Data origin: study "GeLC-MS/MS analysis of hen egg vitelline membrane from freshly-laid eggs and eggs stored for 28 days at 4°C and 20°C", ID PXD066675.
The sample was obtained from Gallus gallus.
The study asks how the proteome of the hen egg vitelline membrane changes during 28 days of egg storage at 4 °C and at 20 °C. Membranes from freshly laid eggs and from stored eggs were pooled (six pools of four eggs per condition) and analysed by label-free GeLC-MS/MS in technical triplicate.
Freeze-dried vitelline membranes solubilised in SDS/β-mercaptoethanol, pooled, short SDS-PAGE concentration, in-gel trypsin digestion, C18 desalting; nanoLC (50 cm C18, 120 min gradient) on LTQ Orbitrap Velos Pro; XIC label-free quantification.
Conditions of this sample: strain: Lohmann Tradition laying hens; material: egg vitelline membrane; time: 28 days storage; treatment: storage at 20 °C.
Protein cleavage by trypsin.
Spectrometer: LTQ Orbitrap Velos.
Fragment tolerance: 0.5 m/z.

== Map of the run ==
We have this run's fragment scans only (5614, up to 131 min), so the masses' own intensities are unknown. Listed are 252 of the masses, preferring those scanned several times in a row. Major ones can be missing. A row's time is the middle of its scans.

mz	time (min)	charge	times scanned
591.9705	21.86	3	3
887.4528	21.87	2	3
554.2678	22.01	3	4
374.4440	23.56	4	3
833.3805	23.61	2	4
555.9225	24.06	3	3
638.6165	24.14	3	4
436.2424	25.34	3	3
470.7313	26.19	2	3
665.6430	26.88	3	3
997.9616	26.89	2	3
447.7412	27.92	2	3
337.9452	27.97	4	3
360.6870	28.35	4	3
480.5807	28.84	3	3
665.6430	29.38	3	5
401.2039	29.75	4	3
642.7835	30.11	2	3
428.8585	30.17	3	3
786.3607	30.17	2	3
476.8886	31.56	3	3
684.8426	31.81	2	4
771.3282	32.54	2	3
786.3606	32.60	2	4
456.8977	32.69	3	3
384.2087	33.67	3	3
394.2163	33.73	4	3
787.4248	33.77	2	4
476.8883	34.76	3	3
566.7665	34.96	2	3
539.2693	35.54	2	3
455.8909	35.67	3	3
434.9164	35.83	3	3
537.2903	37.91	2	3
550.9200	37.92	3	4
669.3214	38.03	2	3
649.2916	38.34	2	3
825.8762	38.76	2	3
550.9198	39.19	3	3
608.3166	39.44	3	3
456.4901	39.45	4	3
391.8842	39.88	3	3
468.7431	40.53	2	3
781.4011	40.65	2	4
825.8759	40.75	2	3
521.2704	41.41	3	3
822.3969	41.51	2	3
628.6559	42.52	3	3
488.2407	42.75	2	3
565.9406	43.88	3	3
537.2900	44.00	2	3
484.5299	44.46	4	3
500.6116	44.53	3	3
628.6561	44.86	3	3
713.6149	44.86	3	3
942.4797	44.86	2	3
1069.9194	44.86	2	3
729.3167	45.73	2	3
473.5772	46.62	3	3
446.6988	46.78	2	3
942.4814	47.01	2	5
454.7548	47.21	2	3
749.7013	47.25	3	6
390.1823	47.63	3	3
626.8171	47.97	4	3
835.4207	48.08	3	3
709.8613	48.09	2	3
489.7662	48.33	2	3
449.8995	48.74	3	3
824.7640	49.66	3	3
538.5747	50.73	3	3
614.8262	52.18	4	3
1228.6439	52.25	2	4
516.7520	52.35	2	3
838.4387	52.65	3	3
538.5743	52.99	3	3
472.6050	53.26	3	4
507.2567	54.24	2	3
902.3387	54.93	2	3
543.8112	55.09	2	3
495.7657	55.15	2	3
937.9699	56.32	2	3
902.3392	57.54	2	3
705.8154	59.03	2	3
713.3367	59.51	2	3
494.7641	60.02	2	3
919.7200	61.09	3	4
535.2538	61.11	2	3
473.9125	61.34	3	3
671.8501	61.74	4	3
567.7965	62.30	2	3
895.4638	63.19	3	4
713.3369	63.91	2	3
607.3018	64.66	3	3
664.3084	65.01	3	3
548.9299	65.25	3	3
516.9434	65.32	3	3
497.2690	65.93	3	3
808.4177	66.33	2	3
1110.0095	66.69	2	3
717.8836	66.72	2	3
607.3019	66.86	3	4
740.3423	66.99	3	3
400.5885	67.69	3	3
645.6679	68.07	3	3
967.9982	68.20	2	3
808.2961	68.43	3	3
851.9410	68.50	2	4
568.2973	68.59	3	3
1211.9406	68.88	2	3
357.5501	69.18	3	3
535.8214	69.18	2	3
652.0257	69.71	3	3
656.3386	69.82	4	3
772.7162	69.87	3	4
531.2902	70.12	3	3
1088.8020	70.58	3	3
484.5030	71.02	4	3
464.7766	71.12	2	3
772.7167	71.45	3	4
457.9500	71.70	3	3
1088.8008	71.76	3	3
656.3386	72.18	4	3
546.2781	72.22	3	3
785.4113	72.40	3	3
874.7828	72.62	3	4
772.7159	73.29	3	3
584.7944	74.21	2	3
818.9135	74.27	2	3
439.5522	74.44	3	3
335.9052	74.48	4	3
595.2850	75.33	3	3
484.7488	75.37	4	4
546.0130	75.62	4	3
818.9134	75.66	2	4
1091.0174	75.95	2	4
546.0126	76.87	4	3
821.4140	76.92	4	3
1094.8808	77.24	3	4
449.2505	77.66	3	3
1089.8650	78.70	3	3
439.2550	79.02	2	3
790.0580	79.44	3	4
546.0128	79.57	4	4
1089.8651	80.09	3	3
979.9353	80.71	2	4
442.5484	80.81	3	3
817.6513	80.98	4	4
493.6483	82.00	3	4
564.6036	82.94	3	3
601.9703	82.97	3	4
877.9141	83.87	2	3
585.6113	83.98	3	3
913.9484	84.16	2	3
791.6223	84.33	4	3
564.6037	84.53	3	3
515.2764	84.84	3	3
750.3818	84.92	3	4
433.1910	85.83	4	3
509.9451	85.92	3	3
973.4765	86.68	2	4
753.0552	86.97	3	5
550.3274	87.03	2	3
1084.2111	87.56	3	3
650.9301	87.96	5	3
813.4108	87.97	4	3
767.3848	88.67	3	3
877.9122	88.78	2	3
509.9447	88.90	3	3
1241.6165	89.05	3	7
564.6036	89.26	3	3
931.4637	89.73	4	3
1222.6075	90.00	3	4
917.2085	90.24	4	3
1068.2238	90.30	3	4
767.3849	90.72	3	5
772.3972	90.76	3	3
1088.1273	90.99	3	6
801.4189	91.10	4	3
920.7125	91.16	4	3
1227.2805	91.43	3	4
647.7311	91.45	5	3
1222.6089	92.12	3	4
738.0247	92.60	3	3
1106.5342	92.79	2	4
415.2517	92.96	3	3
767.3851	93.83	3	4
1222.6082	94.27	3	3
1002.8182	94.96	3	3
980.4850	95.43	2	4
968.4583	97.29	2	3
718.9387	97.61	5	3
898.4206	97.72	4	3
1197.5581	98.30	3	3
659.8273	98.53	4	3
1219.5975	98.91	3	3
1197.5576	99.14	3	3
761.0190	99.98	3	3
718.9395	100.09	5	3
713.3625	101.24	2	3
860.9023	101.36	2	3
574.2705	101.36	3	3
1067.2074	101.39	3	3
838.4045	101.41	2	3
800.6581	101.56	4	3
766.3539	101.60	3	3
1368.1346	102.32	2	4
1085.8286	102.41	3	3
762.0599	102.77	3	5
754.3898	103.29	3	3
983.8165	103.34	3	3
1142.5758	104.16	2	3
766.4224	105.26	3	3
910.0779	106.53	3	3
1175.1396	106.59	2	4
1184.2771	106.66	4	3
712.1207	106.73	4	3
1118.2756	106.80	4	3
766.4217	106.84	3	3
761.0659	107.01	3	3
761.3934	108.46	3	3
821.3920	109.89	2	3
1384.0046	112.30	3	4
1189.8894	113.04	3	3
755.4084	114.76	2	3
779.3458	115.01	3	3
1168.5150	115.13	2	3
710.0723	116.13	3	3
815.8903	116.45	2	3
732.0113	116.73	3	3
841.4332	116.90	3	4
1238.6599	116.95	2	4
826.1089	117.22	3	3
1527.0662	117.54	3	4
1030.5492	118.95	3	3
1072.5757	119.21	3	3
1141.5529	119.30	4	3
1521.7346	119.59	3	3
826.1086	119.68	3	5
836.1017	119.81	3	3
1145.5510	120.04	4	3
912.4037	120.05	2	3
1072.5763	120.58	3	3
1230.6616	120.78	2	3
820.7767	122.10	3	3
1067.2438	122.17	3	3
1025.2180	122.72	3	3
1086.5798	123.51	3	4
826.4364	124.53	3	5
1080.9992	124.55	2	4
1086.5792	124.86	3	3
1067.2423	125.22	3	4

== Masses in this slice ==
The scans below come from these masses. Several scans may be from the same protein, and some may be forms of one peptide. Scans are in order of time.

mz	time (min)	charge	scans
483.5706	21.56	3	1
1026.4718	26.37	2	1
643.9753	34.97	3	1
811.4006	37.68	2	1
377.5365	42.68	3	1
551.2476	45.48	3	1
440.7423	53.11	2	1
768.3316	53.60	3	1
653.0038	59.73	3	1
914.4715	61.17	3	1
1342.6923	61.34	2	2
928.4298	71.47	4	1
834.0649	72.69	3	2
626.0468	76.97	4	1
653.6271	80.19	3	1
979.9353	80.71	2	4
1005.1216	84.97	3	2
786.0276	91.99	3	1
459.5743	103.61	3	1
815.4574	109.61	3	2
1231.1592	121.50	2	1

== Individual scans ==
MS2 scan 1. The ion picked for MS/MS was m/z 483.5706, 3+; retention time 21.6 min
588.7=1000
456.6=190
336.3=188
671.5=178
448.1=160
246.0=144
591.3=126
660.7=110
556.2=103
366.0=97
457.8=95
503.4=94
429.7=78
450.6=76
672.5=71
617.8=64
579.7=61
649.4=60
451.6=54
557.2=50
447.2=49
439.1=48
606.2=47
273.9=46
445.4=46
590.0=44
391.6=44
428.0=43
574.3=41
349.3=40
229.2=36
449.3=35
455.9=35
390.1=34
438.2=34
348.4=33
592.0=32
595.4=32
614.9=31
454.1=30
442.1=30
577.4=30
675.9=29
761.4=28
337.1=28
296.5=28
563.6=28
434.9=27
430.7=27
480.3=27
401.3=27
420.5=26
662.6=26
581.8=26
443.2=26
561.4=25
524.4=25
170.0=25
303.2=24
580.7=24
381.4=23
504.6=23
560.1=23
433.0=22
Possible sequences:
- C(cam)IGNM(ox)GEPASLKR (confidence 0.99)
Fragment matches: y11++ = 588.7; y6++ = 336.3; y6 = 671.5; a2 = 246.0; y4 = 503.4; y6 isotope = 672.5; b6 = 649.4; y4 isotope = 504.6

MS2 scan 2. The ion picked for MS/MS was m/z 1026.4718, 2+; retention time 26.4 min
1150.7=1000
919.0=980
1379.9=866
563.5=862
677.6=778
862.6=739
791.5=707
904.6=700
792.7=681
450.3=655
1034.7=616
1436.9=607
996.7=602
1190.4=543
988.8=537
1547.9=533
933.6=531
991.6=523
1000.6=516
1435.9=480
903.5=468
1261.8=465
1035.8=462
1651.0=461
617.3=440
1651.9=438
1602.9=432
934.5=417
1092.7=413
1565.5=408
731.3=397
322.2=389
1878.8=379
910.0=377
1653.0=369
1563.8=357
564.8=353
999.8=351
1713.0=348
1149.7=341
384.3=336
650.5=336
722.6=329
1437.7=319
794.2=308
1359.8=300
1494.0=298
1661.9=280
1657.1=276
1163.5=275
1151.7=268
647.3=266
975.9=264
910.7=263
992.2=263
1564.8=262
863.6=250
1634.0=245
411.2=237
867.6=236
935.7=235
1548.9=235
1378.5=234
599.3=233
Possible sequences:
- SEK(cam)SQGGGDDTAANNIQFR (confidence 0.40)
- SE(cam)KSQGGGDDTAANNIQFR (confidence 0.30)
Same sequence; the site is what is uncertain.
Fragment matches (best match): y4 = 563.5; y5 = 677.6; y7 = 862.6; y6 = 791.5; y3 = 450.3; y9 = 1034.7; y8 = 933.6; b10-H2O = 1000.6; y14 = 1435.9; b9 = 903.5; b13 = 1261.8; y9 isotope = 1035.8; y16 = 1651.0; b5 = 617.3; y16 isotope = 1651.9; b16 = 1602.9; b7 = 731.3; y2 = 322.2; y15 = 1563.8; y10 = 1149.7; b3-H2O = 384.3; y15 isotope = 1564.8; y7 isotope = 863.6; y16-NH3 = 1634.0; y13 = 1378.5; b5-H2O = 599.3

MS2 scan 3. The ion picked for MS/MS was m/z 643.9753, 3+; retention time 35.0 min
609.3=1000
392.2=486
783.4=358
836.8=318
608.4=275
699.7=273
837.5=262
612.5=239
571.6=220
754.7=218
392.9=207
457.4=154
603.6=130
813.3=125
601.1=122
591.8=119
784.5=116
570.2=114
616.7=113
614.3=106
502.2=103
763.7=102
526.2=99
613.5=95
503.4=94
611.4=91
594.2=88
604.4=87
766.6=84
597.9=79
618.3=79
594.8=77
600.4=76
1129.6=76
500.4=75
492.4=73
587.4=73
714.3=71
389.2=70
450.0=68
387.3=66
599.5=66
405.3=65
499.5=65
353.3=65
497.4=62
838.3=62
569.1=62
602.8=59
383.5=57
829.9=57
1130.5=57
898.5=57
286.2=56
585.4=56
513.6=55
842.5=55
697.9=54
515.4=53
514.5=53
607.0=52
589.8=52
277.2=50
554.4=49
Possible sequences:
- EKFQLPC(cam)EDPDNPGKR (confidence 0.99)
Fragment matches: y7++ = 392.2; y7 = 783.4; y14++ = 836.8; y12++ = 699.7; y5 = 571.6; y4 = 457.4; y15+++ = 601.1; y7 isotope = 784.5; y13++ = 763.7; y10++ = 594.2; b9-H2O = 1129.6; y8++ = 450.0; b3-H2O = 387.3; b3 = 405.3; b9-H2O isotope = 1130.5; y8 = 898.5; b4-H2O = 515.4; y5-NH3 = 554.4

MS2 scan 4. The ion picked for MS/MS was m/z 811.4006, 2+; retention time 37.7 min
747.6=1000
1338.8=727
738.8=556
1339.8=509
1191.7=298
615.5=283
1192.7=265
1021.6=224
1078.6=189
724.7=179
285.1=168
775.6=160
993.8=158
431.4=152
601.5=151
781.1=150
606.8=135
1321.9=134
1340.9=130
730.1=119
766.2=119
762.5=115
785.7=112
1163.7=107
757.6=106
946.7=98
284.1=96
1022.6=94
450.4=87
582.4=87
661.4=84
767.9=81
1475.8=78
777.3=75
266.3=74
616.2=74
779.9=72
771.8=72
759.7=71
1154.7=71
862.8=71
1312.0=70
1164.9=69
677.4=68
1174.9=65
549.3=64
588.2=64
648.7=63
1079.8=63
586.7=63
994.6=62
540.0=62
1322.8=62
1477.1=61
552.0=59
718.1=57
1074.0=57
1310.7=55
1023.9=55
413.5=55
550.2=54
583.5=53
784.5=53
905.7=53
Possible sequences:
- NYDRVNC(cam)VGLFHK (confidence 0.99)
Fragment matches: b11 = 1338.8; b12++ = 738.8; b11 isotope = 1339.8; b10 = 1191.7; y10++ = 615.5; b10 isotope = 1192.7; b8 = 1021.6; b9 = 1078.6; y3 = 431.4; y5 = 601.5; b6 = 762.5; a10 = 1163.7; b8 isotope = 1022.6; b12 = 1475.8; y2-H2O = 266.3; b4 = 549.3; b9 isotope = 1079.8; a11 = 1310.7; y3-H2O = 413.5

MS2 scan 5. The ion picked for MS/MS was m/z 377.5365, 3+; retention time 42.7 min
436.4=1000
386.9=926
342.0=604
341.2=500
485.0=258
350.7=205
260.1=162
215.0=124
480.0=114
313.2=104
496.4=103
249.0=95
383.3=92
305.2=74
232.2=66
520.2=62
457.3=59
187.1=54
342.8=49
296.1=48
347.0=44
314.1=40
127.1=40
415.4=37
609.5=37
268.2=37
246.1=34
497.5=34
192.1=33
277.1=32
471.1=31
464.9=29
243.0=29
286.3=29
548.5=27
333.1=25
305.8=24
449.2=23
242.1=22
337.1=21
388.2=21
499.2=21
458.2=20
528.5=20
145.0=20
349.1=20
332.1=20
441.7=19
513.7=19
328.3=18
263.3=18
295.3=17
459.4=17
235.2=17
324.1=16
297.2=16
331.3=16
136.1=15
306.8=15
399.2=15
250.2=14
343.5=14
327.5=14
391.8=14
Possible sequences: no reliable match

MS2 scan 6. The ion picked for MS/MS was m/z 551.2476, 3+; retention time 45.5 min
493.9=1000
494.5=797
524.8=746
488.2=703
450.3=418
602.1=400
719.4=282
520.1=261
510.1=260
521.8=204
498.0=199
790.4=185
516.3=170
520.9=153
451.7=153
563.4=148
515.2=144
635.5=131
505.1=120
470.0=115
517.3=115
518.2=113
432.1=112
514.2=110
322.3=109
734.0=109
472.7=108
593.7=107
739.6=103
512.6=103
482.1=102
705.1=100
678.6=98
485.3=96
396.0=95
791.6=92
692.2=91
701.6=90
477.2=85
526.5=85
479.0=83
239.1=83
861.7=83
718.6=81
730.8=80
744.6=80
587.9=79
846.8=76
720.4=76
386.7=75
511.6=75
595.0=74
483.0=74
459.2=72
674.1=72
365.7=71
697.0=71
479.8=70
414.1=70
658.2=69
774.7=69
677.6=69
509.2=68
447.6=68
Possible sequences:
- SQ(deam)GGGDDTAANNIQFR (confidence 0.85)
Fragment matches: b11++ = 488.2; y3 = 450.3; b13++ = 602.1; b8 = 719.4; b9 = 790.4; y4 = 563.4; y2 = 322.3; b15++ = 739.6; b6-H2O = 485.3; y14++ = 718.6; b8 isotope = 720.4; b9-H2O++ = 386.7

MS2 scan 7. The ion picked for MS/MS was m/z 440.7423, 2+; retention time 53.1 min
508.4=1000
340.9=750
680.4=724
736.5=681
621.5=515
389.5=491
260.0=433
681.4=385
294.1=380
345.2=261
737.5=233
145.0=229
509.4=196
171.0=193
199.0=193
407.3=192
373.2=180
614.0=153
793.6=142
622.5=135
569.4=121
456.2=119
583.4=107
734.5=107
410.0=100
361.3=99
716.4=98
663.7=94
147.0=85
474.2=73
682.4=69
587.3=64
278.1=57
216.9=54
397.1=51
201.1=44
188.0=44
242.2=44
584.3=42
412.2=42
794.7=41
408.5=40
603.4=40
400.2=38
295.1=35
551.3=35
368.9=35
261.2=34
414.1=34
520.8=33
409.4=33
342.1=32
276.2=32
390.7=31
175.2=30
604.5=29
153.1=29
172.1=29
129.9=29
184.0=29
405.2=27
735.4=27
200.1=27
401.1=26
Possible sequences:
- SGDITIFK (confidence 0.99)
Fragment matches: y4 = 508.4; y6 = 736.5; y5 = 621.5; b3 = 260.0; y2 = 294.1; a4 = 345.2; y6 isotope = 737.5; b2 = 145.0; y4 isotope = 509.4; y3 = 407.3; b4 = 373.2; y7 = 793.6; y5 isotope = 622.5; b6-H2O = 569.4; b5-H2O = 456.2; b7 = 734.5; b7-H2O = 716.4; y1 = 147.0; b5 = 474.2; b6 = 587.3; b3-H2O = 242.2; y7 isotope = 794.7; y5-H2O = 603.4; y2-H2O = 276.2; b7 isotope = 735.4

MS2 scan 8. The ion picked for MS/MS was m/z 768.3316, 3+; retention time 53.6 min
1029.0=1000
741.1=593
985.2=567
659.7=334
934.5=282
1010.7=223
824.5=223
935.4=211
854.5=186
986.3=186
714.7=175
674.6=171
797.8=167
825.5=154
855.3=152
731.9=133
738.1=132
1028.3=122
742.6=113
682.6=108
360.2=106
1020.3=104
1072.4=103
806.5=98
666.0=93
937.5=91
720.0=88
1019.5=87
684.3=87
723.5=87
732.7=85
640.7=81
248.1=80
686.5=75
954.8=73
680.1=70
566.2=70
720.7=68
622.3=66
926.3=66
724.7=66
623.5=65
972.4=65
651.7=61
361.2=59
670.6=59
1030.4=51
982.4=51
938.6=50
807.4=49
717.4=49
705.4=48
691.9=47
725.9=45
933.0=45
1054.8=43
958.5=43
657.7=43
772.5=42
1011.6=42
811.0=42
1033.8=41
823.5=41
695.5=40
Possible sequences:
- C(cam)SSTC(cam)NLYGEGHITTFDGQR (confidence 0.99)
Fragment matches: y13++ = 741.1; y17++ = 985.2; y12++ = 659.7; y16++ = 934.5; y7 = 824.5; y15++ = 854.5; y14++ = 797.8; y18++ = 1028.3; y3 = 360.2; y19++ = 1072.4; y8 = 937.5; y18-H2O++ = 1019.5; y6 = 723.5; b2 = 248.1; y10++ = 566.2; y5 = 622.3; b17++ = 972.4; y8 isotope = 938.6; b7 = 823.5

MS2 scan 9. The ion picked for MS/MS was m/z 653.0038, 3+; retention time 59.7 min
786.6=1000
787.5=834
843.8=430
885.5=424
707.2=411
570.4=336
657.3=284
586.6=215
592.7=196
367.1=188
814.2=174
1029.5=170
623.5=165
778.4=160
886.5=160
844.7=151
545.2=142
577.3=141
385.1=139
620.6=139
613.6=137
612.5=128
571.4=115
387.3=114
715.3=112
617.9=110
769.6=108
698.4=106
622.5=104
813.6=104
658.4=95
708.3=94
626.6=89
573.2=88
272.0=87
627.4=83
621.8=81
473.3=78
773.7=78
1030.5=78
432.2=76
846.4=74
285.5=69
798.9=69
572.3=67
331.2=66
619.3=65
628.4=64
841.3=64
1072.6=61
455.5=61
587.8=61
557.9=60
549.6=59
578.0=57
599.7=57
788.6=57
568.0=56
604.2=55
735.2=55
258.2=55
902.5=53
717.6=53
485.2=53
Possible sequences:
- C(pyrocam)KIC(cam)GLQTKVESPQGLR (confidence 0.75)
Fragment matches: y14++ or y7 = 786.6; y15++ = 843.8; y8 = 885.5; y13++ = 707.2; y5 = 570.4; y6 = 657.3; b10++ = 586.6; b3-H2O = 367.1; y8 isotope = 886.5; b4 = 545.2; b10-H2O++ = 577.3; b3 = 385.1; y5 isotope = 571.4; b6 = 715.3; y6 isotope = 658.4; b2 = 272.0; y11++ = 621.8; y4 = 473.3; b9 = 1072.6; y10++ = 557.9

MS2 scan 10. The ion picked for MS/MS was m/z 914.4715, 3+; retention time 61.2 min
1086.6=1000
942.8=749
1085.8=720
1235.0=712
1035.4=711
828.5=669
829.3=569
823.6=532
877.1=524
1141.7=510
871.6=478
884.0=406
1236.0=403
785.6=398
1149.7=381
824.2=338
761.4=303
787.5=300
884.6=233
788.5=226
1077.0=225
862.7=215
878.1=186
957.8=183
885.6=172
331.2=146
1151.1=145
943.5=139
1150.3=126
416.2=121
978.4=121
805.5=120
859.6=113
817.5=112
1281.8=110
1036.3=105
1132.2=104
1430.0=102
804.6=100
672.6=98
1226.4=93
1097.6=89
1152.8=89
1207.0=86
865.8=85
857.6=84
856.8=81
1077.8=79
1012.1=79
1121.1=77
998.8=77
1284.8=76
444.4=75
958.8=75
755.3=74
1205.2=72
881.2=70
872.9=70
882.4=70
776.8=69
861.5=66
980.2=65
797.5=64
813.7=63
Possible sequences:
- IC(cam)GLQTK(cam)VESPQGLRDDTALNNVR (confidence 0.85)
- IC(cam)GLQTKVE(cam)SPQGLRDDTALNNVR (confidence 0.05)
Same sequence; the site is what is uncertain.
Fragment matches (best match): b9 = 1086.6; y17++ = 942.8; y19++ = 1085.8; y22++ or b22++ = 1235.0; y18++ = 1035.4; y15++ = 828.5; b22+++ or y22+++ = 823.6; y23+++ = 877.1; y20++ = 1149.7; y7 = 787.5; b8 = 957.8; b3 = 331.2; a4 = 416.2; b17++ = 978.4; y21+++ = 804.6; y12++ = 672.6; b23+++ = 856.8; b20++ = 1121.1; b4 = 444.4; b8 isotope = 958.8

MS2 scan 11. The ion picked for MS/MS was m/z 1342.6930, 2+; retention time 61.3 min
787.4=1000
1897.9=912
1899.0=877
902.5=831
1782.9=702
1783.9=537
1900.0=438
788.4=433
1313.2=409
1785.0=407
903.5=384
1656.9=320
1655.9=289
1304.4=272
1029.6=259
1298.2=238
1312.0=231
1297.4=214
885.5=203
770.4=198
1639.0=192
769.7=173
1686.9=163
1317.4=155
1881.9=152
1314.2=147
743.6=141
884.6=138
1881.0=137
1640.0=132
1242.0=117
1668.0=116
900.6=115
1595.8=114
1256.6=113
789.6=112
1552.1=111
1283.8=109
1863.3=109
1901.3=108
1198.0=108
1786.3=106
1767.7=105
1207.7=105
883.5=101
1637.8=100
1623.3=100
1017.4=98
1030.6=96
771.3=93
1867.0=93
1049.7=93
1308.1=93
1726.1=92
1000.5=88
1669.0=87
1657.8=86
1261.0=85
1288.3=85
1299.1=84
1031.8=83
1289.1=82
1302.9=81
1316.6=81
Against scan 10, this peptide measures about 57.02 Da lighter. The peaks in common include that scan's y7. Shifted by that mass: that scan's b8 to 900.6, b9 to 1029.6.
Possible sequences:
- IC(cam)GLQTKVESPQGLRDDTALNNVR (confidence 0.60)
Fragment matches: y7 = 787.4; b17 = 1897.9; b17 isotope = 1899.0; y8 = 902.5; b16 = 1782.9; b16 isotope = 1783.9; y7 isotope = 788.4; y8 isotope = 903.5; y15 isotope = 1656.9; y15 = 1655.9; b9 = 1029.6; y7-NH3 = 770.4; b17-NH3 isotope = 1881.9; b17-NH3 = 1881.0; b15 = 1668.0; b8 = 900.6; b8-NH3 = 883.5; y15-H2O = 1637.8; y9 = 1017.4; b9 isotope = 1030.6; y7-NH3 isotope = 771.3; y17-NH3 = 1867.0; y9-NH3 = 1000.5; b15 isotope = 1669.0

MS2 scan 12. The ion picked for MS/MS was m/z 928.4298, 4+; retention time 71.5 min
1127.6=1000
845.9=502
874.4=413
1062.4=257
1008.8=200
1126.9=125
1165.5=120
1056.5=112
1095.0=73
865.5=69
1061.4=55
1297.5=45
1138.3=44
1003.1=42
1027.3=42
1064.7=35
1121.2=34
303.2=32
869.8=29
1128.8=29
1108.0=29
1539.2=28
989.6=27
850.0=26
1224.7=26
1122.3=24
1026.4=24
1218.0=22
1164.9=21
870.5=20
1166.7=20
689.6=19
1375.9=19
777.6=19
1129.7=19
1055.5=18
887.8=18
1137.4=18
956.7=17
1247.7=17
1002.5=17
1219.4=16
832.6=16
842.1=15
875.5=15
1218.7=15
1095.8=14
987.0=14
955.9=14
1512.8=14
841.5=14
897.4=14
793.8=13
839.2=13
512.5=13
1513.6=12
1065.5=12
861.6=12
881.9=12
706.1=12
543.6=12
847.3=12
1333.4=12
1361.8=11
Possible sequences:
- AFNPVC(cam)GTDGVTYDNEC(cam)LLC(cam)AHKVEQGASVDKR (confidence 0.90)
Fragment matches: y30+++ = 1126.9; y20++ = 1165.5; y22++ = 1297.5; y2 = 303.2; y19++ = 1108.0; y9 = 989.6

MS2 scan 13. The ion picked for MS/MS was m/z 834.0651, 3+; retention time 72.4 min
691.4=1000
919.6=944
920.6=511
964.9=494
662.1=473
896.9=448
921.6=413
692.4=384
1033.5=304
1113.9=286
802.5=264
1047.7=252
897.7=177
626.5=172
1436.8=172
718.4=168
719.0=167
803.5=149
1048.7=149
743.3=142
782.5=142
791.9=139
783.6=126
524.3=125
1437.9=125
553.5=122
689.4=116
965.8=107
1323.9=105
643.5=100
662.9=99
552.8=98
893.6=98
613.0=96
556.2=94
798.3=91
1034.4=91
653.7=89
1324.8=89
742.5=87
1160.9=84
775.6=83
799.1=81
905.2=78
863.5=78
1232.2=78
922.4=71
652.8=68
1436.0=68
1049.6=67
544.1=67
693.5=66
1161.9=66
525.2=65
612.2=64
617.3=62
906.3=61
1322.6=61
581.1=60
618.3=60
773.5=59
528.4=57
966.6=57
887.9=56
Possible sequences:
- QFC(cam)HSGYANGFALKVEPSQFGR (confidence 0.99)
Fragment matches: y6 = 691.4; y8 = 919.6; y8 isotope = 920.6; y18++ = 964.9; b12-H2O++ = 662.1; y6 isotope = 692.4; y19++ = 1033.5; y9 = 1047.7; b11-H2O++ = 626.5; y13++ or b13-H2O++ = 718.4; y9 isotope = 1048.7; b14-H2O++ = 782.5; y9++ or b9-H2O++ = 524.3; y19+++ or a6 = 689.4; y18+++ or b5-NH3 = 643.5; y20+++ = 742.5; y10 = 1160.9; y14++ = 775.6; b7-NH3 = 863.5; y13 = 1436.0; y10 isotope = 1161.9; b12-H2O = 1322.6; y10++ = 581.1

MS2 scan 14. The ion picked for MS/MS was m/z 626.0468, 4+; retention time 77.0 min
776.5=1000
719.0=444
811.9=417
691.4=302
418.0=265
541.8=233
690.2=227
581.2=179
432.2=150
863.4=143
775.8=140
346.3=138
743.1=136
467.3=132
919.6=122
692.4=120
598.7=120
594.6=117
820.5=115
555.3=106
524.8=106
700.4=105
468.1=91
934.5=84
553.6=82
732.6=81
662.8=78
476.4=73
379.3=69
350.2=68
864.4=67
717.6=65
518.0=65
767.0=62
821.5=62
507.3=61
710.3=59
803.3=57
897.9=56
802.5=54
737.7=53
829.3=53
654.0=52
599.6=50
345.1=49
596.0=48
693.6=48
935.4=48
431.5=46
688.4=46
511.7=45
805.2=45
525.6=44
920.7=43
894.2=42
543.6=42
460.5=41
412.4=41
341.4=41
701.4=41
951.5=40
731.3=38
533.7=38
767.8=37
Possible sequences: none found

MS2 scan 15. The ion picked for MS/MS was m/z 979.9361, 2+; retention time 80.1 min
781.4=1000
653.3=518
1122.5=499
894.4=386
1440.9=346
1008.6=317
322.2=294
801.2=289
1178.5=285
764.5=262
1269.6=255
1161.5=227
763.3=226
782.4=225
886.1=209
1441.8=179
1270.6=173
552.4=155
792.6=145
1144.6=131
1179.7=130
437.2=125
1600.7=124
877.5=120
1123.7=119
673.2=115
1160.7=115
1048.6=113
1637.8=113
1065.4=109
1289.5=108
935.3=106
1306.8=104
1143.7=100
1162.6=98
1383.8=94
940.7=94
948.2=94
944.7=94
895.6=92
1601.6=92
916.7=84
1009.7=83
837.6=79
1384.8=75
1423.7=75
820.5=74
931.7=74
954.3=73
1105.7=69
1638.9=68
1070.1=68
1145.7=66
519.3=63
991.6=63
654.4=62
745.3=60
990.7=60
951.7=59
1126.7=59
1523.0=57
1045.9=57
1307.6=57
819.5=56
Possible sequences:
- TSGLC(cam)GNFNNIQTDDFR (confidence 0.99)
Fragment matches: y6 = 781.4; y5 = 653.3; y9 = 1122.5; y7 = 894.4; y12 = 1440.9; y8 = 1008.6; y2 = 322.2; y13++ = 801.2; b11 = 1178.5; y10 = 1269.6; b11-NH3 = 1161.5; y6-H2O = 763.3; y6 isotope = 782.4; y15++ = 886.1; y12 isotope = 1441.8; y10 isotope = 1270.6; y4 = 552.4; b11 isotope = 1179.7; y3 = 437.2; y13 = 1600.7; y7-NH3 = 877.5; y9 isotope = 1123.7; b7-NH3 = 673.2; b15 = 1637.8; b10 = 1065.4; b12-NH3 = 1289.5; b12 = 1306.8; b11-NH3 isotope = 1162.6; y11 = 1383.8; y7 isotope = 895.6; y13 isotope = 1601.6; y8 isotope = 1009.7; b8 = 837.6; y11 isotope = 1384.8; y12-NH3 = 1423.7; b8-NH3 = 820.5; b15 isotope = 1638.9; b5 = 519.3; y8-NH3 = 991.6; y5 isotope = 654.4; b12 isotope = 1307.6; b8-H2O = 819.5

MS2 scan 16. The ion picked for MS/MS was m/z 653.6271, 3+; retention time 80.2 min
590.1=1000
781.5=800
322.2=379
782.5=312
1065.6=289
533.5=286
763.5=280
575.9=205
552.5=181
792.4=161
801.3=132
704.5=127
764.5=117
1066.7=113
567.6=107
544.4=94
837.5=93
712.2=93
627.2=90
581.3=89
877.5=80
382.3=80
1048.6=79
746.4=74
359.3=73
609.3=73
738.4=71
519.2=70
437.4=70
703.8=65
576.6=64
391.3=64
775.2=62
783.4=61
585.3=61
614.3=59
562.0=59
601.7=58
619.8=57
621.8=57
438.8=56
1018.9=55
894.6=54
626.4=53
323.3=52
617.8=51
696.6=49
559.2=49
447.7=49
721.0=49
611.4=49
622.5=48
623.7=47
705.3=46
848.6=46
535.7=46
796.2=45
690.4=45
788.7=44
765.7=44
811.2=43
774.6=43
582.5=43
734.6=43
Same neutral mass as scan 15, at another charge and at about the same time. Shared peaks include scan 15's b5, b8, b10, y2, y3, y6, y7 and y13++.
Possible sequences:
- TSGLC(cam)GNFNNIQTDDFR (confidence 0.99)
Fragment matches: b11++ = 590.1; y6 = 781.5; y2 = 322.2; y6 isotope = 782.5; b10 = 1065.6; b10++ = 533.5; y6-H2O = 763.5; y13++ = 801.3; b13++ = 704.5; y6-H2O isotope = 764.5; b10 isotope = 1066.7; b8 = 837.5; b4 = 359.3; b5 = 519.2; y3 = 437.4; y9++ = 562.0; y7 = 894.6; y12++ = 721.0; b7 = 690.4

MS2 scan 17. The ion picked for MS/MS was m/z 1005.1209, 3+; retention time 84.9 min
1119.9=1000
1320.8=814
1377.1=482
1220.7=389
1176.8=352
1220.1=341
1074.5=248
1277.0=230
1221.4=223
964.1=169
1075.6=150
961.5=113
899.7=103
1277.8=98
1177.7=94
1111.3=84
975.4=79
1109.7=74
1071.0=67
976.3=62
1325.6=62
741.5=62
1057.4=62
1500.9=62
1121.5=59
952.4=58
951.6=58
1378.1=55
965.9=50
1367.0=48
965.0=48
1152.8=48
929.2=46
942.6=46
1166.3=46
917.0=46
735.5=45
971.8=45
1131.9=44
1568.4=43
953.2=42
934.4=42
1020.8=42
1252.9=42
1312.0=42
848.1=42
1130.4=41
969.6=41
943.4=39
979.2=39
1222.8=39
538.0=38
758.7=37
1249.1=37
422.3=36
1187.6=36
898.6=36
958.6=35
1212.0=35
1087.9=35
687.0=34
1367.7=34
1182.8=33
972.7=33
Possible sequences:
- TC(cam)LSLSNPTLEC(cam)HPTDIPIEGC(cam)NC(cam)PK (confidence 0.99)
Fragment matches: y19++ = 1119.9; y24++ = 1377.1; y20++ = 1176.8; y21++ = 1220.1; y9 = 1074.5; y22++ = 1277.0; y16++ = 964.1; y9 isotope = 1075.6; b17-H2O++ = 961.5; y15++ = 899.7; y13 = 1500.9; y6 = 735.5; y17++ = 1020.8; y10 = 1187.6; b10 = 1087.9

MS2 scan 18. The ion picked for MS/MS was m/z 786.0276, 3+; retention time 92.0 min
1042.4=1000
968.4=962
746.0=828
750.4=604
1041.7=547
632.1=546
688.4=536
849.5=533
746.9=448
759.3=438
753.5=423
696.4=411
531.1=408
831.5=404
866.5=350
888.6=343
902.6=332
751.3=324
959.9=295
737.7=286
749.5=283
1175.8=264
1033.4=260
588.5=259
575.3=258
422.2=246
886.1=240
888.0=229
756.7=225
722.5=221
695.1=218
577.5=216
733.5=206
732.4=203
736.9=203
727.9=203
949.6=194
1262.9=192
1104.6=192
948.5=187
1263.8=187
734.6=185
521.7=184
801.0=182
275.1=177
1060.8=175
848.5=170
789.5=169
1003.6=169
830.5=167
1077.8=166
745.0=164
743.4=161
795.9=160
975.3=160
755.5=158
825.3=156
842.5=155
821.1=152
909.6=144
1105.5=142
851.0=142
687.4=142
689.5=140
Possible sequences:
- C(cam)NFC(cam)NAVVESN(deam)GTLTLSHFGK (confidence 0.98)
Fragment matches: y18++ = 968.4; y14++ = 746.0; b6-NH3 = 750.4; y19++ = 1041.7; y12++ = 632.1; y6 = 688.4; b7-NH3 = 849.5; b5 or y13++ = 696.4; y10++ or y15+++ = 531.1; b7 = 866.5; y8 = 902.6; b6-NH3 isotope = 751.3; b6-H2O = 749.5; y11 = 1175.8; y11++ = 588.5; y5 = 575.3; b3 = 422.2; y17++ = 888.0; y19+++ = 695.1; b13++ = 727.9; y12 = 1262.9; b8-NH3 = 948.5; y12 isotope = 1263.8; b2 = 275.1; y10 = 1060.8; b7-H2O = 848.5; y7 = 789.5; y9 or b18++ = 1003.6; y15++ = 795.9; y6 isotope = 689.5

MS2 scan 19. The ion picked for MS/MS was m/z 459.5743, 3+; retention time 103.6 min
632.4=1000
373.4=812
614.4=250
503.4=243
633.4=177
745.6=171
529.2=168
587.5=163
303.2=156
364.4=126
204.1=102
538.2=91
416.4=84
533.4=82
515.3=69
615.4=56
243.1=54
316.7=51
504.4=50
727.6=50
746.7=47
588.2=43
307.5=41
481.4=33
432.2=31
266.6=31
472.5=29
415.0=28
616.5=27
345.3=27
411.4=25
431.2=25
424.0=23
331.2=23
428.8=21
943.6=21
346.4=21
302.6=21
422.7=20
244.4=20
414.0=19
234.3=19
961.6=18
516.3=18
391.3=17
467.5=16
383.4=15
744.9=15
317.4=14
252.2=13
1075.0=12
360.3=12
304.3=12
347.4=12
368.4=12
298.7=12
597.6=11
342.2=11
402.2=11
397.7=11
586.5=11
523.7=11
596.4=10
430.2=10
Possible sequences:
- C(cam)LDGSVIESLVGK (confidence 0.99)
Fragment matches: y6 or b6 = 632.4; y7++ or b7++ = 373.4; b6-H2O or y6-H2O = 614.4; y5 = 503.4; y7 or b7 = 745.6; b11++ = 587.5; y3 = 303.2; b7-H2O++ or y7-H2O++ = 364.4; y2 = 204.1; b10++ = 538.2; y4 = 416.4; b5 = 533.4; b5-H2O = 515.3; y5 isotope = 504.4; b9++ = 481.4; b9-H2O++ = 472.5; b8-H2O++ = 428.8; b5-H2O isotope = 516.3

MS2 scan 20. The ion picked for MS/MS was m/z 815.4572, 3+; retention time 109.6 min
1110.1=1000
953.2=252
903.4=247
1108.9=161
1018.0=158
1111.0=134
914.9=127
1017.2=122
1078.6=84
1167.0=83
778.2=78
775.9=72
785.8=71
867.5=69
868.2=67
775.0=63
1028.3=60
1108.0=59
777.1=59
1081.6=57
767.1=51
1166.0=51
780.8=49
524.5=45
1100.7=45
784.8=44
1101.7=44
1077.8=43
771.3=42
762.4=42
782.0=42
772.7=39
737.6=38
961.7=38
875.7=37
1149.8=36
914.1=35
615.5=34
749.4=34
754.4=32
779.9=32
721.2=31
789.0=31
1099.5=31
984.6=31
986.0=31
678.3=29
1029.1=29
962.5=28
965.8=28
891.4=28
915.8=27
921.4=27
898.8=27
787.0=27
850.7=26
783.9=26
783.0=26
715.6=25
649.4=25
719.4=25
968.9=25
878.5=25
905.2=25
Possible sequences:
- ILGQEVAFININKELLQQVM(ox)K (confidence 0.99)
Fragment matches: y19++ = 1110.1; y15++ = 903.4; b18-H2O++ or b18-NH3++ = 1018.0; y17++ = 1017.2; y6 = 762.4; y5 = 649.4

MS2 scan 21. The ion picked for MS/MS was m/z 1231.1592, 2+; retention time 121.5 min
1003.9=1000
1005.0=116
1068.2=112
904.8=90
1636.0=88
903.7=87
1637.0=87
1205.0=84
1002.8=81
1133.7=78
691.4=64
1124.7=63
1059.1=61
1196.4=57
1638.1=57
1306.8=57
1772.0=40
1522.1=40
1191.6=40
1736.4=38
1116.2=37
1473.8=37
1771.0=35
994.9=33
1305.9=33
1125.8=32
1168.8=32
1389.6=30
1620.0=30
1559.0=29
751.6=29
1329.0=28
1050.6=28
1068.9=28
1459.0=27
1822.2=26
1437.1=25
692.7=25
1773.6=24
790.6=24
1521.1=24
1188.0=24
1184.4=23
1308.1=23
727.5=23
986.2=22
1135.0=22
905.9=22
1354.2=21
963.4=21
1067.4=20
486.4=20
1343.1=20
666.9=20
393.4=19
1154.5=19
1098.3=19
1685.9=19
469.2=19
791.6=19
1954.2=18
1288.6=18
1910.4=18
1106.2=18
Possible sequences:
- DVLQPSSVDSQTAMVLVNAIVFK (confidence 0.99)
Fragment matches: y19++ = 1003.9; y15 = 1636.0; y8 = 903.7; y15 isotope = 1637.0; y11 = 1205.0; y9 = 1002.8; y10 = 1133.7; y6 = 691.4; b17 isotope = 1772.0; b17 = 1771.0; y12 = 1305.9; b15 = 1559.0; y17 = 1822.2; y7 = 790.6; b7 = 727.5; y3 = 393.4

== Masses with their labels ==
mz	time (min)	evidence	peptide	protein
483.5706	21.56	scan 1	C(cam)IGNM(ox)GEPASLKR	VTG2
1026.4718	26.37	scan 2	SEK(cam)SQGGGDDTAANNIQFR (only a guess)	VMO1, if the peptide is right
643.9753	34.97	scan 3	EKFQLPC(cam)EDPDNPGKR	Mucin 6, oligomeric mucus/gel-forming (A0A8V0ZRJ7)
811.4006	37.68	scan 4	NYDRVNC(cam)VGLFHK	Chicken beta-microseminoprotein-like 3 (A0A8M0FGD4)
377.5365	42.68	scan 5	unassigned	-
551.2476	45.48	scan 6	SQ(deam)GGGDDTAANNIQFR	VMO1
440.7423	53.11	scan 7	SGDITIFK	MUC6
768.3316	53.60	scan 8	C(cam)SSTC(cam)NLYGEGHITTFDGQR	MUC6
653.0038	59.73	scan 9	C(pyrocam)KIC(cam)GLQTKVESPQGLR (uncertain)	VMO1, if the peptide is right
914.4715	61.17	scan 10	IC(cam)GLQTK(cam)VESPQGLRDDTALNNVR (site uncertain)	VMO1
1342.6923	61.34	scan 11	IC(cam)GLQTKVESPQGLRDDTALNNVR (uncertain)	VMO1, if the peptide is right
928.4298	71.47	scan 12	AFNPVC(cam)GTDGVTYDNEC(cam)LLC(cam)AHKVEQGASVDKR	Ovomucoid (P01005)
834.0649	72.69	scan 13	QFC(cam)HSGYANGFALKVEPSQFGR	VMO1
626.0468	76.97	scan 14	unassigned	-
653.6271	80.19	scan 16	TSGLC(cam)GNFNNIQTDDFR	MUC5B
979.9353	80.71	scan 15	TSGLC(cam)GNFNNIQTDDFR	MUC5B
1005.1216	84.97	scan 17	TC(cam)LSLSNPTLEC(cam)HPTDIPIEGC(cam)NC(cam)PK	MUC6
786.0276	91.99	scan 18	C(cam)NFC(cam)NAVVESN(deam)GTLTLSHFGK	Ovomucoid (P01005)
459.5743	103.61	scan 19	C(cam)LDGSVIESLVGK	VMO1
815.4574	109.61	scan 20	ILGQEVAFININKELLQQVM(ox)K	VTG2
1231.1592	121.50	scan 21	DVLQPSSVDSQTAMVLVNAIVFK	SERPINB14 (or a close relative)

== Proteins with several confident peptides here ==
- Scans 1 and 20: 2 peptides of Vitellogenin-2 (VTG2, P02845). These scans cover residues 483-495 and 733-753 of its 1850 residues.
- Scans 6, 10, 13 and 19: 4 peptides of Vitelline membrane outer layer protein 1 (VMO1, P41366). These scans cover residues 44-65, 77-89, 114-129 and 155-178 of its 183 residues. Scans 2, 9 and 11 may belong here too.
- Scans 7, 8 and 17: 3 peptides of Mucin-6 (MUC6, F1NBL0). These scans cover residues 439-446, 635-660 and 819-838 of its 1185 residues.
- Scans 12 and 18: 2 peptides of Ovomucoid (P01005). These scans cover residues 114-146 and 189-209 of its 210 residues.